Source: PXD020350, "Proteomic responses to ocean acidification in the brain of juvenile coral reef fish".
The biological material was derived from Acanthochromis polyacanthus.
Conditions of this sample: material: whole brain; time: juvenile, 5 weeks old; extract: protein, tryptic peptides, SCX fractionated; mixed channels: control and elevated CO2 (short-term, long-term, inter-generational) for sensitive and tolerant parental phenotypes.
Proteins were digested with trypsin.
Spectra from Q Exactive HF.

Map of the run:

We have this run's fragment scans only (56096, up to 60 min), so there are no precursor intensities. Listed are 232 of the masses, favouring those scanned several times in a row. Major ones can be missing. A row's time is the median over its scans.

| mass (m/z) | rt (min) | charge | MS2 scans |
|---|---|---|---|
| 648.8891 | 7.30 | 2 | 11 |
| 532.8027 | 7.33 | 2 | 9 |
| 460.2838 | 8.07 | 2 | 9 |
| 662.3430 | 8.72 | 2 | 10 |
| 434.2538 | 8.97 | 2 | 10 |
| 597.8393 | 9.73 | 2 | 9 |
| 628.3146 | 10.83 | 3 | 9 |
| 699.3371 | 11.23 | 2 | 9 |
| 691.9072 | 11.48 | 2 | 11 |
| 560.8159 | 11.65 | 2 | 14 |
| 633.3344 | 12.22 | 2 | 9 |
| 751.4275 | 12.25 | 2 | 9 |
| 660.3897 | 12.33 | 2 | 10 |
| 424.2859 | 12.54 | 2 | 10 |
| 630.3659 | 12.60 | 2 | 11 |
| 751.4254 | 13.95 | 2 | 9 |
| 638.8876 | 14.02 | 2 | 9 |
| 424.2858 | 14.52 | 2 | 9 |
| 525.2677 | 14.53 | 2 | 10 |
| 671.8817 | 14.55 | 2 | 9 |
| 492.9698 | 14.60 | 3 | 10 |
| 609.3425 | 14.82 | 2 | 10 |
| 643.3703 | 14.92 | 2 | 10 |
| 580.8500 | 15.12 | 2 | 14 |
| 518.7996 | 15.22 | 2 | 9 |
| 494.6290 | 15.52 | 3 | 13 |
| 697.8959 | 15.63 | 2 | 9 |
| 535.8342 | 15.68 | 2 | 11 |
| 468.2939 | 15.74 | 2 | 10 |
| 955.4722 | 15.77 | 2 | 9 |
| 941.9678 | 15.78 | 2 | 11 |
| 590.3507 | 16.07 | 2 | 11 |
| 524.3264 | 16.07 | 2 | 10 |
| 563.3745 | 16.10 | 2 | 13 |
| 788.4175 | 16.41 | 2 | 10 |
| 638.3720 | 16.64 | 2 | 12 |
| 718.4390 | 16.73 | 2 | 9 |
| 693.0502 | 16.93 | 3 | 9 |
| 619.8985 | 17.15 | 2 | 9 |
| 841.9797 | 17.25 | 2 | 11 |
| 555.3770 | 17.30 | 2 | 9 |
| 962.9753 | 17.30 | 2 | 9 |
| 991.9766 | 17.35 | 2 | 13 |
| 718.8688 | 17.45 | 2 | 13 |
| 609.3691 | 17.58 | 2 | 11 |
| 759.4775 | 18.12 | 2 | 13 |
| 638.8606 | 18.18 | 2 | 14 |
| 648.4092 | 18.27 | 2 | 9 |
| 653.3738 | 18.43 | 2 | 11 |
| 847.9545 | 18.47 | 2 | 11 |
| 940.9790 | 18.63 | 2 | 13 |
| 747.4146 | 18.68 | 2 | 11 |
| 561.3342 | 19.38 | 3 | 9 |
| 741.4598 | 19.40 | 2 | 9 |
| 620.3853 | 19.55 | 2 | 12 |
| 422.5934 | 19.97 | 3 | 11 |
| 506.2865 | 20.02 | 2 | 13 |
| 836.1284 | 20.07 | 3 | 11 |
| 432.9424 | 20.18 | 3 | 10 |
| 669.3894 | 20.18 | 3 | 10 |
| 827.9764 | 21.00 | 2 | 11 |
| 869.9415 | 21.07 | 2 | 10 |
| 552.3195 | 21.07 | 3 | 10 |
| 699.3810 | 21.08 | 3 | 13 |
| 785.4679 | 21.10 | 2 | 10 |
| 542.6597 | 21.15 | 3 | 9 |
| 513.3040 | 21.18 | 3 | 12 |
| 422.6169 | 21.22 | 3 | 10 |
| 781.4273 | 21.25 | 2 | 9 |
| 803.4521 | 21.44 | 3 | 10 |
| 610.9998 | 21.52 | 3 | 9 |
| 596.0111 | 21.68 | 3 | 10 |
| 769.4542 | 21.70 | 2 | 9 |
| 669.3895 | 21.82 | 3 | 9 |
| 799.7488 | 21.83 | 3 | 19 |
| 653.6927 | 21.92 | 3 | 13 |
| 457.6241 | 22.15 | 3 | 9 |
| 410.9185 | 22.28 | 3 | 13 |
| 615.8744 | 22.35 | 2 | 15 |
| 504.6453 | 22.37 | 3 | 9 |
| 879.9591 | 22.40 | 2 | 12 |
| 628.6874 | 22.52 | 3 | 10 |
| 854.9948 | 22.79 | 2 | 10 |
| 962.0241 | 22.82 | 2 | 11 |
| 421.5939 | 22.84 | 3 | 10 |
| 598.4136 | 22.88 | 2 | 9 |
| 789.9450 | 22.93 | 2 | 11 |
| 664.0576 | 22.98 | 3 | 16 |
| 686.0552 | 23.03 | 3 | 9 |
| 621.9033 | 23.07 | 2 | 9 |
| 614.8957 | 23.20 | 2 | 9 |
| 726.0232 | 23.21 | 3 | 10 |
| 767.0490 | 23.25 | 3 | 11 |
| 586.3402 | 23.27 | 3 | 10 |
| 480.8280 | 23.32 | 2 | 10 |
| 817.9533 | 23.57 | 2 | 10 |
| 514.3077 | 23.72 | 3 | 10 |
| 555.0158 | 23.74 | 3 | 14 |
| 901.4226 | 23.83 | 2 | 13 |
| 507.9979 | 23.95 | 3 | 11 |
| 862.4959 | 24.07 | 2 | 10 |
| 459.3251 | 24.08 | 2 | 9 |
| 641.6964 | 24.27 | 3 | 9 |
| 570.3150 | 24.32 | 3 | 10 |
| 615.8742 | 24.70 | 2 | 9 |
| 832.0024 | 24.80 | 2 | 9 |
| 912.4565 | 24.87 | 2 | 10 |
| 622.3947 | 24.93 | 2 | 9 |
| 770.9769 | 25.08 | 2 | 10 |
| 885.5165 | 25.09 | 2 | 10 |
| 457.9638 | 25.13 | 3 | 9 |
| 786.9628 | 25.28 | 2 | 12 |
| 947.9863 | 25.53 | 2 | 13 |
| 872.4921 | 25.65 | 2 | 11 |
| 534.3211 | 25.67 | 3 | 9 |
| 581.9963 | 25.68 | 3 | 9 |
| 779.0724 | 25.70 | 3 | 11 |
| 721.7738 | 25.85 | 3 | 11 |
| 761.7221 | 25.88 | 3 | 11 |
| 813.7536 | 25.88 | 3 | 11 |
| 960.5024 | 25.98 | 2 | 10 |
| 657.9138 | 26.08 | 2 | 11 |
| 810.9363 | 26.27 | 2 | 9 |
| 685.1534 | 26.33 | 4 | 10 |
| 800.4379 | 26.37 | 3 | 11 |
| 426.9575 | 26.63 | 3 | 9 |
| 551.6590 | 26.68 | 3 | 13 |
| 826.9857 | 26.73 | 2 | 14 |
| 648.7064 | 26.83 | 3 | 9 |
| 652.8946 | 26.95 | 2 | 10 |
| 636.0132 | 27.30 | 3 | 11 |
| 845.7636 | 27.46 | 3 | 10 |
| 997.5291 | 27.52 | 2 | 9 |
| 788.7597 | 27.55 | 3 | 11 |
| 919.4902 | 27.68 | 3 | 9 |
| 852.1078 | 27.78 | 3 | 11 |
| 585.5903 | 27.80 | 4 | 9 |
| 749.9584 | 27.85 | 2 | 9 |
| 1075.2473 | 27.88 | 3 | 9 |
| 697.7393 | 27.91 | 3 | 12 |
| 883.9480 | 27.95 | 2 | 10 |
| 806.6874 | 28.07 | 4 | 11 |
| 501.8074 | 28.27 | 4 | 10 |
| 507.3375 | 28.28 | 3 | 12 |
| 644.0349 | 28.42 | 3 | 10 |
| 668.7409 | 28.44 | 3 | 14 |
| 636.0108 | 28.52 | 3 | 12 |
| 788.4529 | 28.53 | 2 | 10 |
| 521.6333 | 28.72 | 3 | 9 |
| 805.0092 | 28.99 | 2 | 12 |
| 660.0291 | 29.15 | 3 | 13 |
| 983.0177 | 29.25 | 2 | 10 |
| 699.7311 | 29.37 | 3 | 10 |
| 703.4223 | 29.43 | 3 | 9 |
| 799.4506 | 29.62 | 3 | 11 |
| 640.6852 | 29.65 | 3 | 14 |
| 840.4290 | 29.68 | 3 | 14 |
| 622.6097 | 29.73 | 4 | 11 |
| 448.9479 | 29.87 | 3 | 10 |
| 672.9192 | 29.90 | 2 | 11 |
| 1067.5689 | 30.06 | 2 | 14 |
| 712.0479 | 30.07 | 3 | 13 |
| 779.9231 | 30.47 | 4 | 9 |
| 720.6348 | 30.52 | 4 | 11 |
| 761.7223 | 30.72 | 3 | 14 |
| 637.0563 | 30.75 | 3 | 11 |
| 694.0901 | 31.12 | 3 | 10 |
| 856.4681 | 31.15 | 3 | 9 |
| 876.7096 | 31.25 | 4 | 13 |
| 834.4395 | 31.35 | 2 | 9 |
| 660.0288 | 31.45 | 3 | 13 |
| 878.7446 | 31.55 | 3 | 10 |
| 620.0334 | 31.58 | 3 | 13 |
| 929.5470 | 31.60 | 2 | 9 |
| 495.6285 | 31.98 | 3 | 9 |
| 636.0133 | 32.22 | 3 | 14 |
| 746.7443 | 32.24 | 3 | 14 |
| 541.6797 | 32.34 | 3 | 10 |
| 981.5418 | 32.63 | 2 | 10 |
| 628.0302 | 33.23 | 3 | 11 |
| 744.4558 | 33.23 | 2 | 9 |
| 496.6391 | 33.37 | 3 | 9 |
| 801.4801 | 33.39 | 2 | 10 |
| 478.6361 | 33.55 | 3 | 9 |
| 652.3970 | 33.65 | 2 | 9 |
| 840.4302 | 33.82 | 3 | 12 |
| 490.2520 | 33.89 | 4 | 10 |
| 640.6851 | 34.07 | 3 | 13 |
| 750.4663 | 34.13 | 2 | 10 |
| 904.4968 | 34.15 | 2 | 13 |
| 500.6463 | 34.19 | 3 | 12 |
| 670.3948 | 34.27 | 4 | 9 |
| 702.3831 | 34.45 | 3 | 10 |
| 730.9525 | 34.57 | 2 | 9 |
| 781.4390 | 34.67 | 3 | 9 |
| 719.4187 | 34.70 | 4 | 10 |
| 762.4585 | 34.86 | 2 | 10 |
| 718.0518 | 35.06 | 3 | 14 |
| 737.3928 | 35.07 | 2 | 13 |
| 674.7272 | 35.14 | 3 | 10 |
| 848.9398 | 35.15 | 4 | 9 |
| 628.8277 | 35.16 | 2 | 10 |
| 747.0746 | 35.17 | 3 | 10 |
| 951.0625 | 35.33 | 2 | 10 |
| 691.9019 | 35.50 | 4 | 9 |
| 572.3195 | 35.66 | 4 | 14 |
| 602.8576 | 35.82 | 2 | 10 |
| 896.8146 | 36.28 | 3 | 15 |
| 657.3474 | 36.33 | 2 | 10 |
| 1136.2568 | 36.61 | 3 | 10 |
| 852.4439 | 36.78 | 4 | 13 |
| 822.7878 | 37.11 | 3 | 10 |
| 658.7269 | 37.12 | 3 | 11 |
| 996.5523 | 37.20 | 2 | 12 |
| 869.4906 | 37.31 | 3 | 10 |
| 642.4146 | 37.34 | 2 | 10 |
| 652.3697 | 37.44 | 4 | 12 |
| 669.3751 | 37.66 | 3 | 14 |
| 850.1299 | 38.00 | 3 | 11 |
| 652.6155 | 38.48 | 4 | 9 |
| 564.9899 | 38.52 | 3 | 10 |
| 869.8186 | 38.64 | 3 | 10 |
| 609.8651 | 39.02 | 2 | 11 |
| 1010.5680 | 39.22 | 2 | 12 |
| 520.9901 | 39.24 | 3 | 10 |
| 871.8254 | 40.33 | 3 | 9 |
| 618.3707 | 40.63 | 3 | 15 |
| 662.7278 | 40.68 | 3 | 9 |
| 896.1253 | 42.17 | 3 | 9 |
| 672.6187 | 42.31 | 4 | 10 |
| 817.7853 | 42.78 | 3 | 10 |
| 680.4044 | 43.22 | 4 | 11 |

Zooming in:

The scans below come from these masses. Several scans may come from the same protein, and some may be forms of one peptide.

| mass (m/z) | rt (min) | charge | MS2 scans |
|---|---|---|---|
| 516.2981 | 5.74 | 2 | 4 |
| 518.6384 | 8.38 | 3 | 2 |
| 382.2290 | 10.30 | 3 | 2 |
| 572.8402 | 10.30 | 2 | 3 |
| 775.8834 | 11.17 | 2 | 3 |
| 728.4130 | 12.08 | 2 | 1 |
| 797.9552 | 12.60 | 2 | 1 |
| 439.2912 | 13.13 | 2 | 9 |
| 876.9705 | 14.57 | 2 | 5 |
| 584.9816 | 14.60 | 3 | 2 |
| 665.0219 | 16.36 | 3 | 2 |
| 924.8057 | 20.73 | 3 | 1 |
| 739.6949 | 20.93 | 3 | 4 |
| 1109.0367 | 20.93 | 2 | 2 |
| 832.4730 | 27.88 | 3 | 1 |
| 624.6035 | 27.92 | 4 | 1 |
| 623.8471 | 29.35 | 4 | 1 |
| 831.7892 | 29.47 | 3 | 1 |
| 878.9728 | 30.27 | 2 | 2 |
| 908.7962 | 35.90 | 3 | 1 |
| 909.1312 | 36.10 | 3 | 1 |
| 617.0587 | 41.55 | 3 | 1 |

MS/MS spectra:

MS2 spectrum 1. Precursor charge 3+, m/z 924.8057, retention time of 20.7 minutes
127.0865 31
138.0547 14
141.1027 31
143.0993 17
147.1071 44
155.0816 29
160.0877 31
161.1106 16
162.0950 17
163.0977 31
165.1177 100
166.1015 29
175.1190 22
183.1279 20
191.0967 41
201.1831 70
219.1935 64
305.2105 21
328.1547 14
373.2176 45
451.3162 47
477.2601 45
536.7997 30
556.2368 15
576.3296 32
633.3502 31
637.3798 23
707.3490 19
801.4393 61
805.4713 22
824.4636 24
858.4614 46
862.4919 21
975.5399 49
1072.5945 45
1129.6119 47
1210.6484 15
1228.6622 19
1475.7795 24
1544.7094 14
Interpretation: (itraq8)-GDVGPAGPSGEQGMVGPP(ox)GPAGEK(itraq8) (confidence 0.99)
What each peak is: GP-CO internal (127.0865); GP internal (155.0816); whole tag (305.2105); y1 (451.3162); b2 (477.2601); y8²⁺ (536.7997); PSGEQG internal (556.2368); b3 (576.3296); b4 (633.3502); y3 (637.3798); b6 (801.4393); y5 (805.4713); b7 (858.4614); y6 (862.4919); y7 (975.5399); y8 (1072.5945); y9 (1129.6119)

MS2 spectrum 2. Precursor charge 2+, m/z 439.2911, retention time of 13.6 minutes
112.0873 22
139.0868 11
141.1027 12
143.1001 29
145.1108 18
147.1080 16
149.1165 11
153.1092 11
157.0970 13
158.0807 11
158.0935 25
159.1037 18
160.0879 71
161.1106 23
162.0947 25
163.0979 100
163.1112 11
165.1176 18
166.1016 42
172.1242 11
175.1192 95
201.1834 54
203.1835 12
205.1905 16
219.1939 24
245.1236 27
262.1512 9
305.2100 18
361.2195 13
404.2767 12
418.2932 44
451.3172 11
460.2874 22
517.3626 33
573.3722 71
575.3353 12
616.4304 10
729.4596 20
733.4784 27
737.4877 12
Interpretation: no peptide assigned

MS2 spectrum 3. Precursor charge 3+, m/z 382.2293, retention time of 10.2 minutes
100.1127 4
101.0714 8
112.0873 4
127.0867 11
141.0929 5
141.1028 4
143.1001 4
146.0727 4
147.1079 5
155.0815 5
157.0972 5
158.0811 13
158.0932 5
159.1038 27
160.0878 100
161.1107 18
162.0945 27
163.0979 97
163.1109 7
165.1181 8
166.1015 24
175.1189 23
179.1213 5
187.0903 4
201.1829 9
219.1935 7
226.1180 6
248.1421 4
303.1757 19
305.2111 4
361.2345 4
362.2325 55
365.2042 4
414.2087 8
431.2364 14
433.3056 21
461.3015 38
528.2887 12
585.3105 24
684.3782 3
Interpretation: (itraq8)-GVVGPQGAR (confidence 0.99)
What each peak is: imm Q (101.0714); imm R-NH3 (112.0873); y1-NH3 (158.0932); y1 (175.1189); y3 (303.1757); whole tag (305.2111); b1 (362.2325); y4-NH3 (414.2087); y4 (431.2364); a2 (433.3056); b2 (461.3015); y5 (528.2887); y6 (585.3105); y7 (684.3782)

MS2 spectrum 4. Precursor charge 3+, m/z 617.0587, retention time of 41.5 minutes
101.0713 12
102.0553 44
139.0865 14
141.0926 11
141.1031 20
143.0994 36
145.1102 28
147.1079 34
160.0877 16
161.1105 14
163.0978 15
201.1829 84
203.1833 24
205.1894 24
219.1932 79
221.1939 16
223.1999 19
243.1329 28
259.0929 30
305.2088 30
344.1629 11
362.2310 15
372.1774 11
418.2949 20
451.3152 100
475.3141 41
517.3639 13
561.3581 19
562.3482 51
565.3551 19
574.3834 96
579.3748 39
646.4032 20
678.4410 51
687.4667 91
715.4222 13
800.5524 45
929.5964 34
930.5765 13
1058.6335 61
Interpretation: (itraq8)-GIVLLEELVQK(itraq8) (confidence 0.99)
What each peak is: imm Q (101.0713); imm E (102.0553); LE internal (243.1329); EE internal (259.0929); whole tag (305.2088); b1 (362.2310); LEE internal (372.1774); y1 (451.3152); b2 (475.3141); y2-NH3 (562.3482); b3 (574.3834); y2 (579.3748); y3 (678.4410); b4 (687.4667); b5 (800.5524); b6 (929.5964); b7 (1058.6335)

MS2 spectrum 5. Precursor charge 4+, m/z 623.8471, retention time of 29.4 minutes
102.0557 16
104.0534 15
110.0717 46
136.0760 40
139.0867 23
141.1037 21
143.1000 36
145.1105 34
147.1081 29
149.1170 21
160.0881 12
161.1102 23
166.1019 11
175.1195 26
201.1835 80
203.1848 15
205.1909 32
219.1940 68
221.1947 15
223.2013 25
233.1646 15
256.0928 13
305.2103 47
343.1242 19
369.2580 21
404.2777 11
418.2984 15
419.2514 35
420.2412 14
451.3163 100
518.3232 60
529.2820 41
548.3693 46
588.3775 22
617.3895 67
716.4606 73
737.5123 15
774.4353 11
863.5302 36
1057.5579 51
Interpretation: (itraq8)-NVVVFLSDASVPGEGEHK(itraq8) (confidence 0.99)
What each peak is: imm E (102.0557); imm H (110.0717); whole tag (305.2103); b1 (419.2514); y1 (451.3163); b2 (518.3232); y7²⁺ (529.2820); y2 (588.3775); b3 (617.3895); b4 (716.4606); y4 (774.4353); b5 (863.5302); y7 (1057.5579)

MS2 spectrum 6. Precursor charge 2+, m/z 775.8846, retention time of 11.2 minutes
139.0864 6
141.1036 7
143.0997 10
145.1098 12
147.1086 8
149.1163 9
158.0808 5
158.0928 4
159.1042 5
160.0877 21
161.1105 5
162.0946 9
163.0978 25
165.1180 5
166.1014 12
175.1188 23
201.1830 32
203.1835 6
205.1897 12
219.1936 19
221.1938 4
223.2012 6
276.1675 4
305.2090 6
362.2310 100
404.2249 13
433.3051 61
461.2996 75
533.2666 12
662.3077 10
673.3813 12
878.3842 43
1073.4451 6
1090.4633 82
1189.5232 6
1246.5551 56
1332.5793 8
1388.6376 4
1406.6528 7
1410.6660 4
Interpretation: (itraq8)-GVPDSEEEQTR (confidence 0.99)
What each peak is: y1-NH3 (158.0928); y1 (175.1188); y2 (276.1675); b1 (362.2310); y3 (404.2249); a2 (433.3051); b2 (461.2996); y4 (533.2666); y5 (662.3077); b4 (673.3813); y7 (878.3842); y9-NH3 (1073.4451); y9 (1090.4633); y10 (1189.5232)

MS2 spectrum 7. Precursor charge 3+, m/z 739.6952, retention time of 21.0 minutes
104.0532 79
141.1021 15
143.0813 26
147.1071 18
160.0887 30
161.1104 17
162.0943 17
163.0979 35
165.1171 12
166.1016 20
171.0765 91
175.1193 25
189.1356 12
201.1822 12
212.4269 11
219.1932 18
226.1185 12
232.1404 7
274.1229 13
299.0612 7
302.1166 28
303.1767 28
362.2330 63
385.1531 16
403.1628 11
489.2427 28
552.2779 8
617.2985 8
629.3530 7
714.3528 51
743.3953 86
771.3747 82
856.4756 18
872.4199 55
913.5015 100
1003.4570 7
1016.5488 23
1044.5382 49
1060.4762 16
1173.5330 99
Interpretation: (itraq8)-GPP(ox)GNIGMPGM(ox)TGPQGEAGR (confidence 0.60); alternatively (itraq8)-GPP(ox)GNIGMP(ox)GMTGPQGEAGR (confidence 0.30)
These differ only in where the modification sits.
What each peak is (top candidate): imm M (104.0532); P(ox)G-CO internal (143.0813); P(ox)G internal (171.0765); y1 (175.1193); PQ internal (226.1185); y2 (232.1404); PGM(ox) internal (302.1166); y3 (303.1767); b1 (362.2330); PGM(ox)T internal (403.1628); y5 (489.2427); PP(ox)GNIG internal (552.2779); y6 (617.2985); b4 (629.3530); y7 (714.3528); b5 (743.3953); y8 (771.3747); b6 (856.4756); y9 (872.4199); b7 (913.5015); a8 (1016.5488); b8 (1044.5382); y12 (1173.5330)

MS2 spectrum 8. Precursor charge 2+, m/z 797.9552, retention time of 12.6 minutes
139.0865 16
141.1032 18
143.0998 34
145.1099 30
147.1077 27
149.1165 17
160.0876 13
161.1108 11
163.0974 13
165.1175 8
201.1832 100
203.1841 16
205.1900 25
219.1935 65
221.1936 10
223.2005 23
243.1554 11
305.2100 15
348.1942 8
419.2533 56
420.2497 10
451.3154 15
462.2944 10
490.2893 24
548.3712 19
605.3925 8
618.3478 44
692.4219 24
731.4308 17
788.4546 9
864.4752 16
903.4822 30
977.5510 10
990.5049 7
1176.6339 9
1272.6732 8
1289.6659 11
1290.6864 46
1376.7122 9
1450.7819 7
Interpretation: (itraq8)-NAQLGDSGPK(itraq8) (confidence 0.99)
What each peak is: whole tag (305.2100); b1 (419.2533); y1 (451.3154); a2 (462.2944); b2 (490.2893); y2 (548.3712); y3 (605.3925); b3 (618.3478); y4 (692.4219); b4 (731.4308); b5 (788.4546); y6 (864.4752); b6 (903.4822); y7 (977.5510); b7 (990.5049); y9 (1176.6339)

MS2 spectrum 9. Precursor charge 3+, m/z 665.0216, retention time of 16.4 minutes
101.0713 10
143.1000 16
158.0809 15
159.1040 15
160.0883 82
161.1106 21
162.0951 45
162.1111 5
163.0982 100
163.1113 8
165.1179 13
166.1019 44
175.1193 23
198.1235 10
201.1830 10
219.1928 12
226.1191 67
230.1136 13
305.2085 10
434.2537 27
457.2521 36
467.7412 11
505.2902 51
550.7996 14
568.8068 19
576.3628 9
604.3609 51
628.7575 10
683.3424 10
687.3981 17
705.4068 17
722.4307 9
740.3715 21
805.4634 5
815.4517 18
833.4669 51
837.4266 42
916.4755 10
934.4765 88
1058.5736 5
Interpretation: no confident match

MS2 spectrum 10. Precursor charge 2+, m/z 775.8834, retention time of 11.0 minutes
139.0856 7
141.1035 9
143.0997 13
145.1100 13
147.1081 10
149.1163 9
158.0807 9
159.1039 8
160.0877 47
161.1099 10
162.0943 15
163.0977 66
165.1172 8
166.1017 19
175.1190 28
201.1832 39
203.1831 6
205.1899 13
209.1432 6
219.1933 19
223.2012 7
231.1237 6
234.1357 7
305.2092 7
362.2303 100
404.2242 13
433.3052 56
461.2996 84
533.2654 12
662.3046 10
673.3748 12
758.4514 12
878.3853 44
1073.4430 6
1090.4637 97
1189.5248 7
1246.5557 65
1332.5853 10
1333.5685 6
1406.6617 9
The same precursor as scan 6 and at about the same time. Shared peaks include that scan's b4, y1, y3, y4, y5, y7, y9 and y10.
Interpretation: (itraq8)-GVPDSEEEQTR (confidence 0.99)
What each peak is: y1 (175.1190); whole tag (305.2092); b1 (362.2303); y3 (404.2242); a2 (433.3052); b2 (461.2996); y4 (533.2654); y5 (662.3046); b4 (673.3748); y7 (878.3853); y9-NH3 (1073.4430); y9 (1090.4637); y10 (1189.5248)

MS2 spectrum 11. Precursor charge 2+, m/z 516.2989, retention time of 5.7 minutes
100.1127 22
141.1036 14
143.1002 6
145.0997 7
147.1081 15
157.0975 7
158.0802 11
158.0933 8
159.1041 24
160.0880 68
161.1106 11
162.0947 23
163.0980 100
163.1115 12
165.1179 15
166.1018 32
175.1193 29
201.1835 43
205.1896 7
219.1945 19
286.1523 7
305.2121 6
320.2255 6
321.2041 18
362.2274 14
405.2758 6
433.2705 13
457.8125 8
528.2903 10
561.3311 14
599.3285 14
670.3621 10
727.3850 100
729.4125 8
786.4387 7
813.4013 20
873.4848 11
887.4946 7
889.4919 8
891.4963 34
Interpretation: (itraq8)-GAAGPAGAR (confidence 0.99)
What each peak is: y1-NH3 (158.0933); y1 (175.1193); y3-NH3 (286.1523); whole tag (305.2121); b1 (362.2274); a2 (405.2758); b2 (433.2705); y6 (528.2903); b4 (561.3311); y7 (599.3285); y8 (670.3621); b6 (729.4125); b7 (786.4387)

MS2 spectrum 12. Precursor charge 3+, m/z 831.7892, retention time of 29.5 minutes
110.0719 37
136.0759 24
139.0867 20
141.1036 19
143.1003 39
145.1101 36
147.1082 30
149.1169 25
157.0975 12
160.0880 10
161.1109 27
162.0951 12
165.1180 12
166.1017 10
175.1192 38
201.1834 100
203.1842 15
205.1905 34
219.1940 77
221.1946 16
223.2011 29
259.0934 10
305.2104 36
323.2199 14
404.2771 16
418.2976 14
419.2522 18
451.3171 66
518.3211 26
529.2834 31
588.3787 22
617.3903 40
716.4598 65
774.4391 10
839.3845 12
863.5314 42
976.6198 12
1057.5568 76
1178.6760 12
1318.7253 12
Interpretation: (itraq8)-NVVVFLSDASVPGEGEHK(itraq8) with an M+1 precursor (confidence 0.99)
What each peak is: imm H (110.0719); whole tag (305.2104); b1 (419.2522); y1 (451.3171); b2 (518.3211); y7²⁺ (529.2834); y2 (588.3787); b3 (617.3903); b4 (716.4598); y4 (774.4391); b5 (863.5314); b6 (976.6198); y7 (1057.5568); b8 (1178.6760); b10-H2O (1318.7253)

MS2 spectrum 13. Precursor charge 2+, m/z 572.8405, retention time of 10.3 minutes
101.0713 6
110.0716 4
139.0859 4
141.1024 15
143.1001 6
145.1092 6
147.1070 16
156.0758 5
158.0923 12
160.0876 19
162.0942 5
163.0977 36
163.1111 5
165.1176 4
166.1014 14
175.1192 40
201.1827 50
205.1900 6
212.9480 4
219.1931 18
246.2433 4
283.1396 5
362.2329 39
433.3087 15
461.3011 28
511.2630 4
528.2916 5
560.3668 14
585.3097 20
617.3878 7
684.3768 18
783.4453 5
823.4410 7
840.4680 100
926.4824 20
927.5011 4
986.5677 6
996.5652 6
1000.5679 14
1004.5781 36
The same neutral mass as scan 3, in a different charge state and at about the same time. Recurring here: scan 3's b1, b2, y1, y5, y6 and y7.
Interpretation: (itraq8)-GVVGPQGAR (confidence 0.99)
What each peak is: imm Q (101.0713); y1-NH3 (158.0923); y1 (175.1192); GPQ internal (283.1396); b1 (362.2329); a2 (433.3087); b2 (461.3011); y5-NH3 (511.2630); y5 (528.2916); b3 (560.3668); y6 (585.3097); b4 (617.3878); y7 (684.3768); y8 (783.4453)

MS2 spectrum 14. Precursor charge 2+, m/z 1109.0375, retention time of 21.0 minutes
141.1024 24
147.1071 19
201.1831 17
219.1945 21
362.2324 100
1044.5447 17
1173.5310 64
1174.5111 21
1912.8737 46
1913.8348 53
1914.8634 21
Interpretation: (itraq8)-GPPGNIGM(ox)PGM(ox)TGPQGEAGR (confidence 0.60)
What each peak is: b1 (362.2324); b8 (1044.5447); y12 (1173.5310); b17 (1914.8634)

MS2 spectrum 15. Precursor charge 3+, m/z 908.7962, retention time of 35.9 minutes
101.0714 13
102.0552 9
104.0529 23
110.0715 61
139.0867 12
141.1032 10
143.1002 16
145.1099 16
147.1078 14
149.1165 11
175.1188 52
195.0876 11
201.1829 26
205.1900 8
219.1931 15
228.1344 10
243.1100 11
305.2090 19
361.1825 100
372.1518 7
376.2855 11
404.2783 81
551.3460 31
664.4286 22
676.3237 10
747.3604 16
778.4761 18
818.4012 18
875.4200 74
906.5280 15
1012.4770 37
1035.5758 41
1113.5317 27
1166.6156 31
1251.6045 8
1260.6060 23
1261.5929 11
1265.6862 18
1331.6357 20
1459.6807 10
Interpretation: (itraq8)-VFLNQEMVQAFTHGAATVDGER (confidence 0.99)
What each peak is: imm Q (101.0714); imm E (102.0552); imm M (104.0529); imm H (110.0715); y1 (175.1188); HG internal (195.0876); LN internal (228.1344); NQ internal (243.1100); y3 (361.1825); NQE internal (372.1518); a1 (376.2855); b1 (404.2783); b2 (551.3460); b3 (664.4286); y6 (676.3237); y7 (747.3604); b4 (778.4761); y8 (818.4012); y9 (875.4200); b5 (906.5280); y10 (1012.4770); b6 (1035.5758); y11 (1113.5317); b7 (1166.6156); y12 (1260.6060); b8 (1265.6862); y13 (1331.6357); y14 (1459.6807)

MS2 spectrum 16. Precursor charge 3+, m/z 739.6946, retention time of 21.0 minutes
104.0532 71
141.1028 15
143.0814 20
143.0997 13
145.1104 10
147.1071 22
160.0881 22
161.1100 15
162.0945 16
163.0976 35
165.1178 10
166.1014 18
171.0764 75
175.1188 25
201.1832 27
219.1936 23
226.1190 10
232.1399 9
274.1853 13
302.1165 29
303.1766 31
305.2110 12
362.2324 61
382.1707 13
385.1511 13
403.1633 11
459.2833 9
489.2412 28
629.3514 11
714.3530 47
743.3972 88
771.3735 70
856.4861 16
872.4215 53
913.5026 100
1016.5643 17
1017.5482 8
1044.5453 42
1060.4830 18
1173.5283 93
Interpretation: (itraq8)-GPP(ox)GNIGMPGM(ox)TGPQGEAGR (confidence 0.80); alternatively (itraq8)-GPP(ox)GNIGMP(ox)GMTGPQGEAGR (confidence 0.15)
These differ only in where the modification sits.
What each peak is (top candidate): imm M (104.0532); P(ox)G-CO internal (143.0814); P(ox)G internal (171.0764); y1 (175.1188); PQ internal (226.1190); y2 (232.1399); PGM(ox) internal (302.1165); y3 (303.1766); whole tag (305.2110); b1 (362.2324); PP(ox)GN internal (382.1707); PGM(ox)T internal (403.1633); b2 (459.2833); y5 (489.2412); b4 (629.3514); y7 (714.3530); b5 (743.3972); y8 (771.3735); b6 (856.4861); y9 (872.4215); b7 (913.5026); b8 (1044.5453); y12 (1173.5283)

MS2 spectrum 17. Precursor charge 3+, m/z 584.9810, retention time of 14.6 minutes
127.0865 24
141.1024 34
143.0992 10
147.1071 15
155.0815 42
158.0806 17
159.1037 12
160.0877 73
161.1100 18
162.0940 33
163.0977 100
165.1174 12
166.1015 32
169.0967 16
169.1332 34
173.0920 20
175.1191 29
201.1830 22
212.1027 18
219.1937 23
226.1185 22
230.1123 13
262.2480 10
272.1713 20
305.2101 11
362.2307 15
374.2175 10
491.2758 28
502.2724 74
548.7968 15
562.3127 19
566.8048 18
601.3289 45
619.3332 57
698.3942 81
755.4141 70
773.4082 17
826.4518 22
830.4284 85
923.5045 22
Interpretation: (itraq8)-GEAGPGGPAGPVGAAGAR (confidence 0.99)
What each peak is: GP-CO internal (127.0865); PA-CO internal (141.1024); GP internal (155.0815); PA internal (169.0967); y1 (175.1191); GPG internal (212.1027); AGP internal (226.1185); whole tag (305.2101); b1 (362.2307); y4 (374.2175); b2 (491.2758); y6 (502.2724); b3 (562.3127); b4-H2O (601.3289); b4 (619.3332); y8 (698.3942); y9 (755.4141); b6 (773.4082); y10 (826.4518); b7 (830.4284); y11 (923.5045)

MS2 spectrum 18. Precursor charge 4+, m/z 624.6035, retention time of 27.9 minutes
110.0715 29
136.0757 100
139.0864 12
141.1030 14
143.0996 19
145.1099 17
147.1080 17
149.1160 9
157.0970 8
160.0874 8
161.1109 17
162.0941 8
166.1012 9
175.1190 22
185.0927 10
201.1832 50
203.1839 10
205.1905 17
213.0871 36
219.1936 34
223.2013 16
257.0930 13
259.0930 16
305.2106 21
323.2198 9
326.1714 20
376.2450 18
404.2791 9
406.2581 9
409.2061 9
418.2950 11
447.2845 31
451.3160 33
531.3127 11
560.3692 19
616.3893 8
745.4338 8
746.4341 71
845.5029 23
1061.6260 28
Interpretation: (itraq8)-AALADVYPDLTPEEVK(itraq8)R (confidence 0.90)
What each peak is: imm Y (136.0757); y1 (175.1190); whole tag (305.2106); PDL internal (326.1714); b1 (376.2450); b2 (447.2845); y6²⁺ (531.3127); b3 (560.3692); b5 (746.4341); b6 (845.5029); y6 (1061.6260)

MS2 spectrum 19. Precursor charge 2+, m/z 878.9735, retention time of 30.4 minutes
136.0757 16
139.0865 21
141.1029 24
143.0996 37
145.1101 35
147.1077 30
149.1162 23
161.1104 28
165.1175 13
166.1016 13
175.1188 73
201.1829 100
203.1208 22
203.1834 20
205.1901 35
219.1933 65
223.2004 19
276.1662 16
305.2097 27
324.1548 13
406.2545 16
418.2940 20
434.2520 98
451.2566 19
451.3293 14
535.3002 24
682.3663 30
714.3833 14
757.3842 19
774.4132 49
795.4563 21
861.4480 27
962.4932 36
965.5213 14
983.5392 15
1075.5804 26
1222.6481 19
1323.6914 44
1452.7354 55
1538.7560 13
Interpretation: (itraq8)-ETFLTSPPELYR (confidence 0.99)
What each peak is: imm Y (136.0757); y1 (175.1188); whole tag (305.2097); PPE internal (324.1548); a1 (406.2545); b1 (434.2520); b2 (535.3002); b3 (682.3663); y6-NH3 (757.3842); y6 (774.4132); b4 (795.4563); y7 (861.4480); y8 (962.4932); b6-H2O (965.5213); b6 (983.5392); y9 (1075.5804); y10 (1222.6481); y11 (1323.6914)

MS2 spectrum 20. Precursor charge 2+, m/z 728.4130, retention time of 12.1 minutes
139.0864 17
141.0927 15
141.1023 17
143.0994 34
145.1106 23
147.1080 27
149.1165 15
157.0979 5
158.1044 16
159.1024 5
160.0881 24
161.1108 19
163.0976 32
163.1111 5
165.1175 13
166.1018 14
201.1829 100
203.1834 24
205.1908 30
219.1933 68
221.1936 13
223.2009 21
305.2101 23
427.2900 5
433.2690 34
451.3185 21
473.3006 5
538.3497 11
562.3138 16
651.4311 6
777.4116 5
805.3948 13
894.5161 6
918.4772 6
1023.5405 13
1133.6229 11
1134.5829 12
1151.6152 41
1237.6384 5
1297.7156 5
Interpretation: (itraq8)-QENELSK(itraq8) (confidence 0.90)
What each peak is: whole tag (305.2101); b1 (433.2690); y1 (451.3185); y2 (538.3497); b2 (562.3138); y3 (651.4311); b4 (805.3948); y5 (894.5161); b5 (918.4772)

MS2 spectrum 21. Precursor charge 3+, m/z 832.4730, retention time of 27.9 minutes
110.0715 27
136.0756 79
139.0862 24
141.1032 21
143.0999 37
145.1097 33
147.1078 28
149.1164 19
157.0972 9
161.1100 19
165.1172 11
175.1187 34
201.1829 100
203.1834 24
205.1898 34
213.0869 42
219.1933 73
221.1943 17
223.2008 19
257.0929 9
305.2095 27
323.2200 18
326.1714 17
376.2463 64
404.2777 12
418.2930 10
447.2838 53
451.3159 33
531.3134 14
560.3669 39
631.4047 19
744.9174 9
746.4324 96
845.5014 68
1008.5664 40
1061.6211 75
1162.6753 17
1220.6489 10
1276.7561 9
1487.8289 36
Same neutral mass as scan 18, at another charge and at about the same time. Recurring here: scan 18's b1, b2, b3, b5, b6, y1, y6 and y6²⁺.
Interpretation: (itraq8)-AALADVYPDLTPEEVK(itraq8)R (confidence 0.99)
What each peak is: imm Y (136.0756); y1 (175.1187); PD internal (213.0869); whole tag (305.2095); PDL internal (326.1714); b1 (376.2463); b2 (447.2838); y6²⁺ (531.3134); b3 (560.3669); b4 (631.4047); b5 (746.4324); b6 (845.5014); b7 (1008.5664); y6 (1061.6211); y7 (1162.6753); b9 (1220.6489); y10 (1487.8289)

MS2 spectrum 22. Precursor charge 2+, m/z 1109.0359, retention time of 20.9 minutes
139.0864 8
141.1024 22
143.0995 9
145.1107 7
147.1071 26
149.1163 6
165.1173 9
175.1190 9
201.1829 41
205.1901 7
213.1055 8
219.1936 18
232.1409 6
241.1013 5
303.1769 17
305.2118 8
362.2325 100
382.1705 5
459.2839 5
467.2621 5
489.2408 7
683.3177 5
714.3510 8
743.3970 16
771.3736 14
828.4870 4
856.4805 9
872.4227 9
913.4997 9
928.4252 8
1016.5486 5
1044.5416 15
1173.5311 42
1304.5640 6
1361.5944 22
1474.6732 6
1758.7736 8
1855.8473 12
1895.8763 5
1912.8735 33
Interpretation: (itraq8)-GPP(ox)GNIGMPGM(ox)TGPQGEAGR (confidence 0.98)
What each peak is: y1 (175.1190); y2 (232.1409); y3 (303.1769); whole tag (305.2118); b1 (362.2325); PP(ox)GN internal (382.1705); b2 (459.2839); y5 (489.2408); y7 (714.3510); b5 (743.3970); y8 (771.3736); a6 (828.4870); b6 (856.4805); y9 (872.4227); b7 (913.4997); y19²⁺ (928.4252); a8 (1016.5486); b8 (1044.5416); y12 (1173.5311); y13 (1304.5640); y14 (1361.5944); y15 (1474.6732); y18 (1758.7736); y19 (1855.8473)

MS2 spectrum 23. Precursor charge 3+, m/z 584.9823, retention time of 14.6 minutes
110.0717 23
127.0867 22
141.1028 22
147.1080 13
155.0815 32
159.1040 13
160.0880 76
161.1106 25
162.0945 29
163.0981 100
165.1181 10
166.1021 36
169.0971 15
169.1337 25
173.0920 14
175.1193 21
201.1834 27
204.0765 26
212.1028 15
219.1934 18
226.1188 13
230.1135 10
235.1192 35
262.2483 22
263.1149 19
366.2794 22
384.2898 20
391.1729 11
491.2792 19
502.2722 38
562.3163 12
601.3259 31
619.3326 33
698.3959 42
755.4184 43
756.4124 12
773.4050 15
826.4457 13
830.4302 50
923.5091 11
Same precursor as scan 17 and at about the same time. Shared peaks include scan 17's b6, b7, y1, y6, y8, y9, y10 and y11.
Interpretation: (itraq8)-GEAGPGGPAGPVGAAGAR (confidence 0.99)
What each peak is: y1 (175.1193); GPG internal (212.1028); AGP internal (226.1188); b2 (491.2792); y6 (502.2722); b3 (562.3163); b4-H2O (601.3259); b4 (619.3326); y8 (698.3959); y9 (755.4184); b6 (773.4050); y10 (826.4457); b7 (830.4302); y11 (923.5091)

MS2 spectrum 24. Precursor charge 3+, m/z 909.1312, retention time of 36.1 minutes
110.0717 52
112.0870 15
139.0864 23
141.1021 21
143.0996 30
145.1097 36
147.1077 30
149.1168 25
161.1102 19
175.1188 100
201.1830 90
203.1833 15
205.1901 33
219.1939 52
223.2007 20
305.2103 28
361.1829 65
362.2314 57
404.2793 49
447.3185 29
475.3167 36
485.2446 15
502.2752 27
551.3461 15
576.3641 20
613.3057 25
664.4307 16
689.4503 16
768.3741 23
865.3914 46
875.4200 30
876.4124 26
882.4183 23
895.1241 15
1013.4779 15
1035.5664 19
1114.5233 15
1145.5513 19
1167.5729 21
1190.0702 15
Interpretation: (itraq8)-VFLNQEMVQAFTHGAATVDGER with an M+1 precursor (confidence 0.80)
What each peak is: imm H (110.0717); imm R-NH3 (112.0870); y1 (175.1188); whole tag (305.2103); y3 (361.1829); b1 (404.2793); b2 (551.3461); b3 (664.4307); y9 (875.4200); b6 (1035.5664)

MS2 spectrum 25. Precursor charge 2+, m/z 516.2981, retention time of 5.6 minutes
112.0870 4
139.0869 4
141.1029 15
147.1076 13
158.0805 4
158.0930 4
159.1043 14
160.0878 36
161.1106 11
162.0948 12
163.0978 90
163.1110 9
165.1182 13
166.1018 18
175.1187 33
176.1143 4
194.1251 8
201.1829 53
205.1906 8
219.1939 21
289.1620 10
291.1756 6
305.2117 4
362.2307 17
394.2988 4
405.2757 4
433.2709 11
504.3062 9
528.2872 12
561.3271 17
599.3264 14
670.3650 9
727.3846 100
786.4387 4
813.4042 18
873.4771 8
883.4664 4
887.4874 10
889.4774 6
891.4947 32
Same precursor as scan 11 and at about the same time. The peaks in common include that scan's b1, b2, b4, b7, y1, y6, y7 and y8.
Interpretation: (itraq8)-GAAGPAGAR (confidence 0.99)
What each peak is: imm R-NH3 (112.0870); y1-NH3 (158.0930); y1 (175.1187); whole tag (305.2117); b1 (362.2307); a2 (405.2757); b2 (433.2709); b3 (504.3062); y6 (528.2872); b4 (561.3271); y7 (599.3264); y8 (670.3650); b7 (786.4387)

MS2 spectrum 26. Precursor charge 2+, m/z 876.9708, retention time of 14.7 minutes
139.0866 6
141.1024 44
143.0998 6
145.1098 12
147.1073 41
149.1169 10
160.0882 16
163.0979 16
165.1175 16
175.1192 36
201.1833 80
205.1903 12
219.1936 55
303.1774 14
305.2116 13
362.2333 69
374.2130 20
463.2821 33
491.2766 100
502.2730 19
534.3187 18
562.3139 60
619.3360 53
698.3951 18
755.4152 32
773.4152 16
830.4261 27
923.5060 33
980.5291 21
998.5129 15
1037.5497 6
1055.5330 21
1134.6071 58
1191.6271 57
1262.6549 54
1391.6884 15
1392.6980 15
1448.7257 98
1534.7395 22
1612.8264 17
The same neutral mass as scan 23, at another charge and at about the same time. Recurring here: scan 23's b4, b6, b7, y1, y6, y8, y9 and y11.
Interpretation: (itraq8)-GEAGPGGPAGPVGAAGAR (confidence 0.99)
What each peak is: y1 (175.1192); y3 (303.1774); whole tag (305.2116); b1 (362.2333); y4 (374.2130); a2 (463.2821); b2 (491.2766); y6 (502.2730); a3 (534.3187); b3 (562.3139); b4 (619.3360); y8 (698.3951); y9 (755.4152); b6 (773.4152); b7 (830.4261); y11 (923.5060); y12 (980.5291); b9 (998.5129); y13 (1037.5497); b10 (1055.5330); y14 (1134.6071); y15 (1191.6271); y16 (1262.6549); y17 (1391.6884); y17 13C (1392.6980)

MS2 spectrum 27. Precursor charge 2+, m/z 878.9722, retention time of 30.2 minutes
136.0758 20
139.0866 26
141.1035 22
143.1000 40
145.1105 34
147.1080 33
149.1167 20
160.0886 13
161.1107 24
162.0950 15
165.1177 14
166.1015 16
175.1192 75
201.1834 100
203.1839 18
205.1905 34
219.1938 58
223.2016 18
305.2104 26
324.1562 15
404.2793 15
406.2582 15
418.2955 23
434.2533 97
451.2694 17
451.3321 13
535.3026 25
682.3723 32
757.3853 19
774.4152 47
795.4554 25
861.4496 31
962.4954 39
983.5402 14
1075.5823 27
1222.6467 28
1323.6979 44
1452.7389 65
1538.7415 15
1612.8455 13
Same precursor as scan 19 and at about the same time. The peaks in common include that scan's b6, y1, y6, y7, y8, y9, y10 and y11.
Interpretation: (itraq8)-ETFLTSPPELYR (confidence 0.99)
What each peak is: imm Y (136.0758); y1 (175.1192); whole tag (305.2104); PPE internal (324.1562); a1 (406.2582); b1 (434.2533); y3 (451.2694); b2 (535.3026); b3 (682.3723); y6-NH3 (757.3853); y6 (774.4152); b4 (795.4554); y7 (861.4496); y8 (962.4954); b6 (983.5402); y9 (1075.5823); y10 (1222.6467); y11 (1323.6979)

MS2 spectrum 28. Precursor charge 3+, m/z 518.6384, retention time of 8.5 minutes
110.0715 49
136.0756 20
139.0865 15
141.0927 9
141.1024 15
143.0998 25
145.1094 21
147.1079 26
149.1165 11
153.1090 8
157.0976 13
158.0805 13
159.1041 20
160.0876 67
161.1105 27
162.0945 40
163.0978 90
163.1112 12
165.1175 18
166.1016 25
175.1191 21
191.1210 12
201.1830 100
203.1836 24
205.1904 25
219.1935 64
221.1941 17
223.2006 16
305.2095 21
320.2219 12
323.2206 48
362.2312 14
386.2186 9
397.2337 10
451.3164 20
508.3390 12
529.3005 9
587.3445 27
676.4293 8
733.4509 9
Interpretation: (itraq8)-GPAGPHGPAGK(itraq8) (confidence 0.90)
What each peak is: imm H (110.0715); whole tag (305.2095); b1 (362.2312); y1 (451.3164); y2 (508.3390); b4 (587.3445); y4 (676.4293); y5 (733.4509)

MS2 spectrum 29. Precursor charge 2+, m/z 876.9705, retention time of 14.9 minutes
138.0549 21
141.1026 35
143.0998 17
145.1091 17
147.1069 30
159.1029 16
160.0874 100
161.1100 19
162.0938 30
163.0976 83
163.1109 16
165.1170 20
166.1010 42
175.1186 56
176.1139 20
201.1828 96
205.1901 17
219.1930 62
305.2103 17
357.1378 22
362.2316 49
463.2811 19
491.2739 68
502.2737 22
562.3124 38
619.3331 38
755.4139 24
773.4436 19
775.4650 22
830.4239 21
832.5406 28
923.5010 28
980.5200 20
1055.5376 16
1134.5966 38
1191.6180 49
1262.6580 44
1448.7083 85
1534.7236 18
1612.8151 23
The same precursor as scan 26 and at about the same time. Recurring here: that scan's y1, y6, y9, y11, y12, y14, y15 and y16.
Interpretation: (itraq8)-GEAGPGGPAGPVGAAGAR (confidence 0.99)
What each peak is: y1 (175.1186); whole tag (305.2103); b1 (362.2316); a2 (463.2811); b2 (491.2739); y6 (502.2737); b3 (562.3124); b4 (619.3331); y9 (755.4139); b7 (830.4239); y11 (923.5010); y12 (980.5200); b10 (1055.5376); y14 (1134.5966); y15 (1191.6180); y16 (1262.6580)

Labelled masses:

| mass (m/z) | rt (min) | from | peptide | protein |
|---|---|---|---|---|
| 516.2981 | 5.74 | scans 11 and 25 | (itraq8)-GAAGPAGAR | Collagen, type I, alpha 2 (A0A3Q1EEQ2) |
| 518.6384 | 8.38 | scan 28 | (itraq8)-GPAGPHGPAGK(itraq8) | Collagen, type I, alpha 2 (A0A3Q1EEQ2) |
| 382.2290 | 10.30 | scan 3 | (itraq8)-GVVGPQGAR | Collagen, type I, alpha 2 (A0A3Q1EEQ2) |
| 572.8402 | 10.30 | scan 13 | (itraq8)-GVVGPQGAR | Collagen, type I, alpha 2 (A0A3Q1EEQ2) |
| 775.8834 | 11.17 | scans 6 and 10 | (itraq8)-GVPDSEEEQTR | AHSA1 |
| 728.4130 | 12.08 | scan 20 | (itraq8)-QENELSK(itraq8) | Adaptin ear-binding coat-associated protein 1 (A0A3Q1HMW2) |
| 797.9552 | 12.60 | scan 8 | (itraq8)-NAQLGDSGPK(itraq8) | Adaptin ear-binding coat-associated protein 1 (A0A3Q1HMW2) |
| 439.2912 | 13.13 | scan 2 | no label | - |
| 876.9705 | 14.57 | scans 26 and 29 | (itraq8)-GEAGPGGPAGPVGAAGAR | Collagen, type I, alpha 2 (A0A3Q1EEQ2) |
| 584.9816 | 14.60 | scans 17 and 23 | (itraq8)-GEAGPGGPAGPVGAAGAR | Collagen, type I, alpha 2 (A0A3Q1EEQ2) |
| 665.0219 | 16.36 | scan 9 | no label | - |
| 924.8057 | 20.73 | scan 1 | (itraq8)-GDVGPAGPSGEQGMVGPP(ox)GPAGEK(itraq8) | Collagen, type I, alpha 2 (A0A3Q1EEQ2) |
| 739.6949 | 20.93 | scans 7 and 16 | (itraq8)-GPP(ox)GNIGMPGM(ox)TGPQGEAGR (site uncertain) | Collagen, type I, alpha 2 (A0A3Q1EEQ2) |
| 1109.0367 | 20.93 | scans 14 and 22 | (itraq8)-GPP(ox)GNIGMPGM(ox)TGPQGEAGR | Collagen, type I, alpha 2 (A0A3Q1EEQ2) |
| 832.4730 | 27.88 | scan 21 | (itraq8)-AALADVYPDLTPEEVK(itraq8)R | 5'-3' exoribonuclease (A0A3Q1HBQ5) |
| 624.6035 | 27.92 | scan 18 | (itraq8)-AALADVYPDLTPEEVK(itraq8)R | 5'-3' exoribonuclease (A0A3Q1HBQ5) |
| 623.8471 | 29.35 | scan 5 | (itraq8)-NVVVFLSDASVPGEGEHK(itraq8) | 5'-3' exoribonuclease (A0A3Q1HBQ5) |
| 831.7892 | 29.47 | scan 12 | (itraq8)-NVVVFLSDASVPGEGEHK(itraq8) with an M+1 precursor | 5'-3' exoribonuclease (A0A3Q1HBQ5) |
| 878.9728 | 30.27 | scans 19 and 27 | (itraq8)-ETFLTSPPELYR | AHSA1 |
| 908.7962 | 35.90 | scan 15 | (itraq8)-VFLNQEMVQAFTHGAATVDGER | AHSA1 |
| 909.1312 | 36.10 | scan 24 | (itraq8)-VFLNQEMVQAFTHGAATVDGER with an M+1 precursor (uncertain) | AHSA1, if the peptide is right |
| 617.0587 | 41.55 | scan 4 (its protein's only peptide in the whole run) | (itraq8)-GIVLLEELVQK(itraq8) | Mitochondrial fission 1 protein (A0A3Q1H3Y5) (rests on one peptide) |

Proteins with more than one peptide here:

- Scans 1, 3, 7, 11, 13, 16, 17, 22, 23, 25, 26, 28 and 29: 6 peptides of Collagen, type I, alpha 2 (A0A3Q1EEQ2). These scans cover residues 118-126, 769-792, 853-872, 925-951 and 1000-1010 of its 1306 residues. Scan 14 may belong here too.
- Scans 5, 12, 18 and 21: 2 peptides of 5'-3' exoribonuclease (A0A3Q1HBQ5). These scans cover residues 190-207 and 667-683 of its 972 residues.
- Scans 6, 10, 15, 19 and 27: 3 peptides of Activator of 90 kDa heat shock protein ATPase homolog 1 (AHSA1, A0A3Q1GY11). These scans cover residues 214-247 and 307-317 of its 339 residues. Scan 24 may belong here too.
- Scans 8 and 20: 2 peptides of Adaptin ear-binding coat-associated protein 1 (A0A3Q1HMW2). These scans cover residues 132-148 of its 262 residues.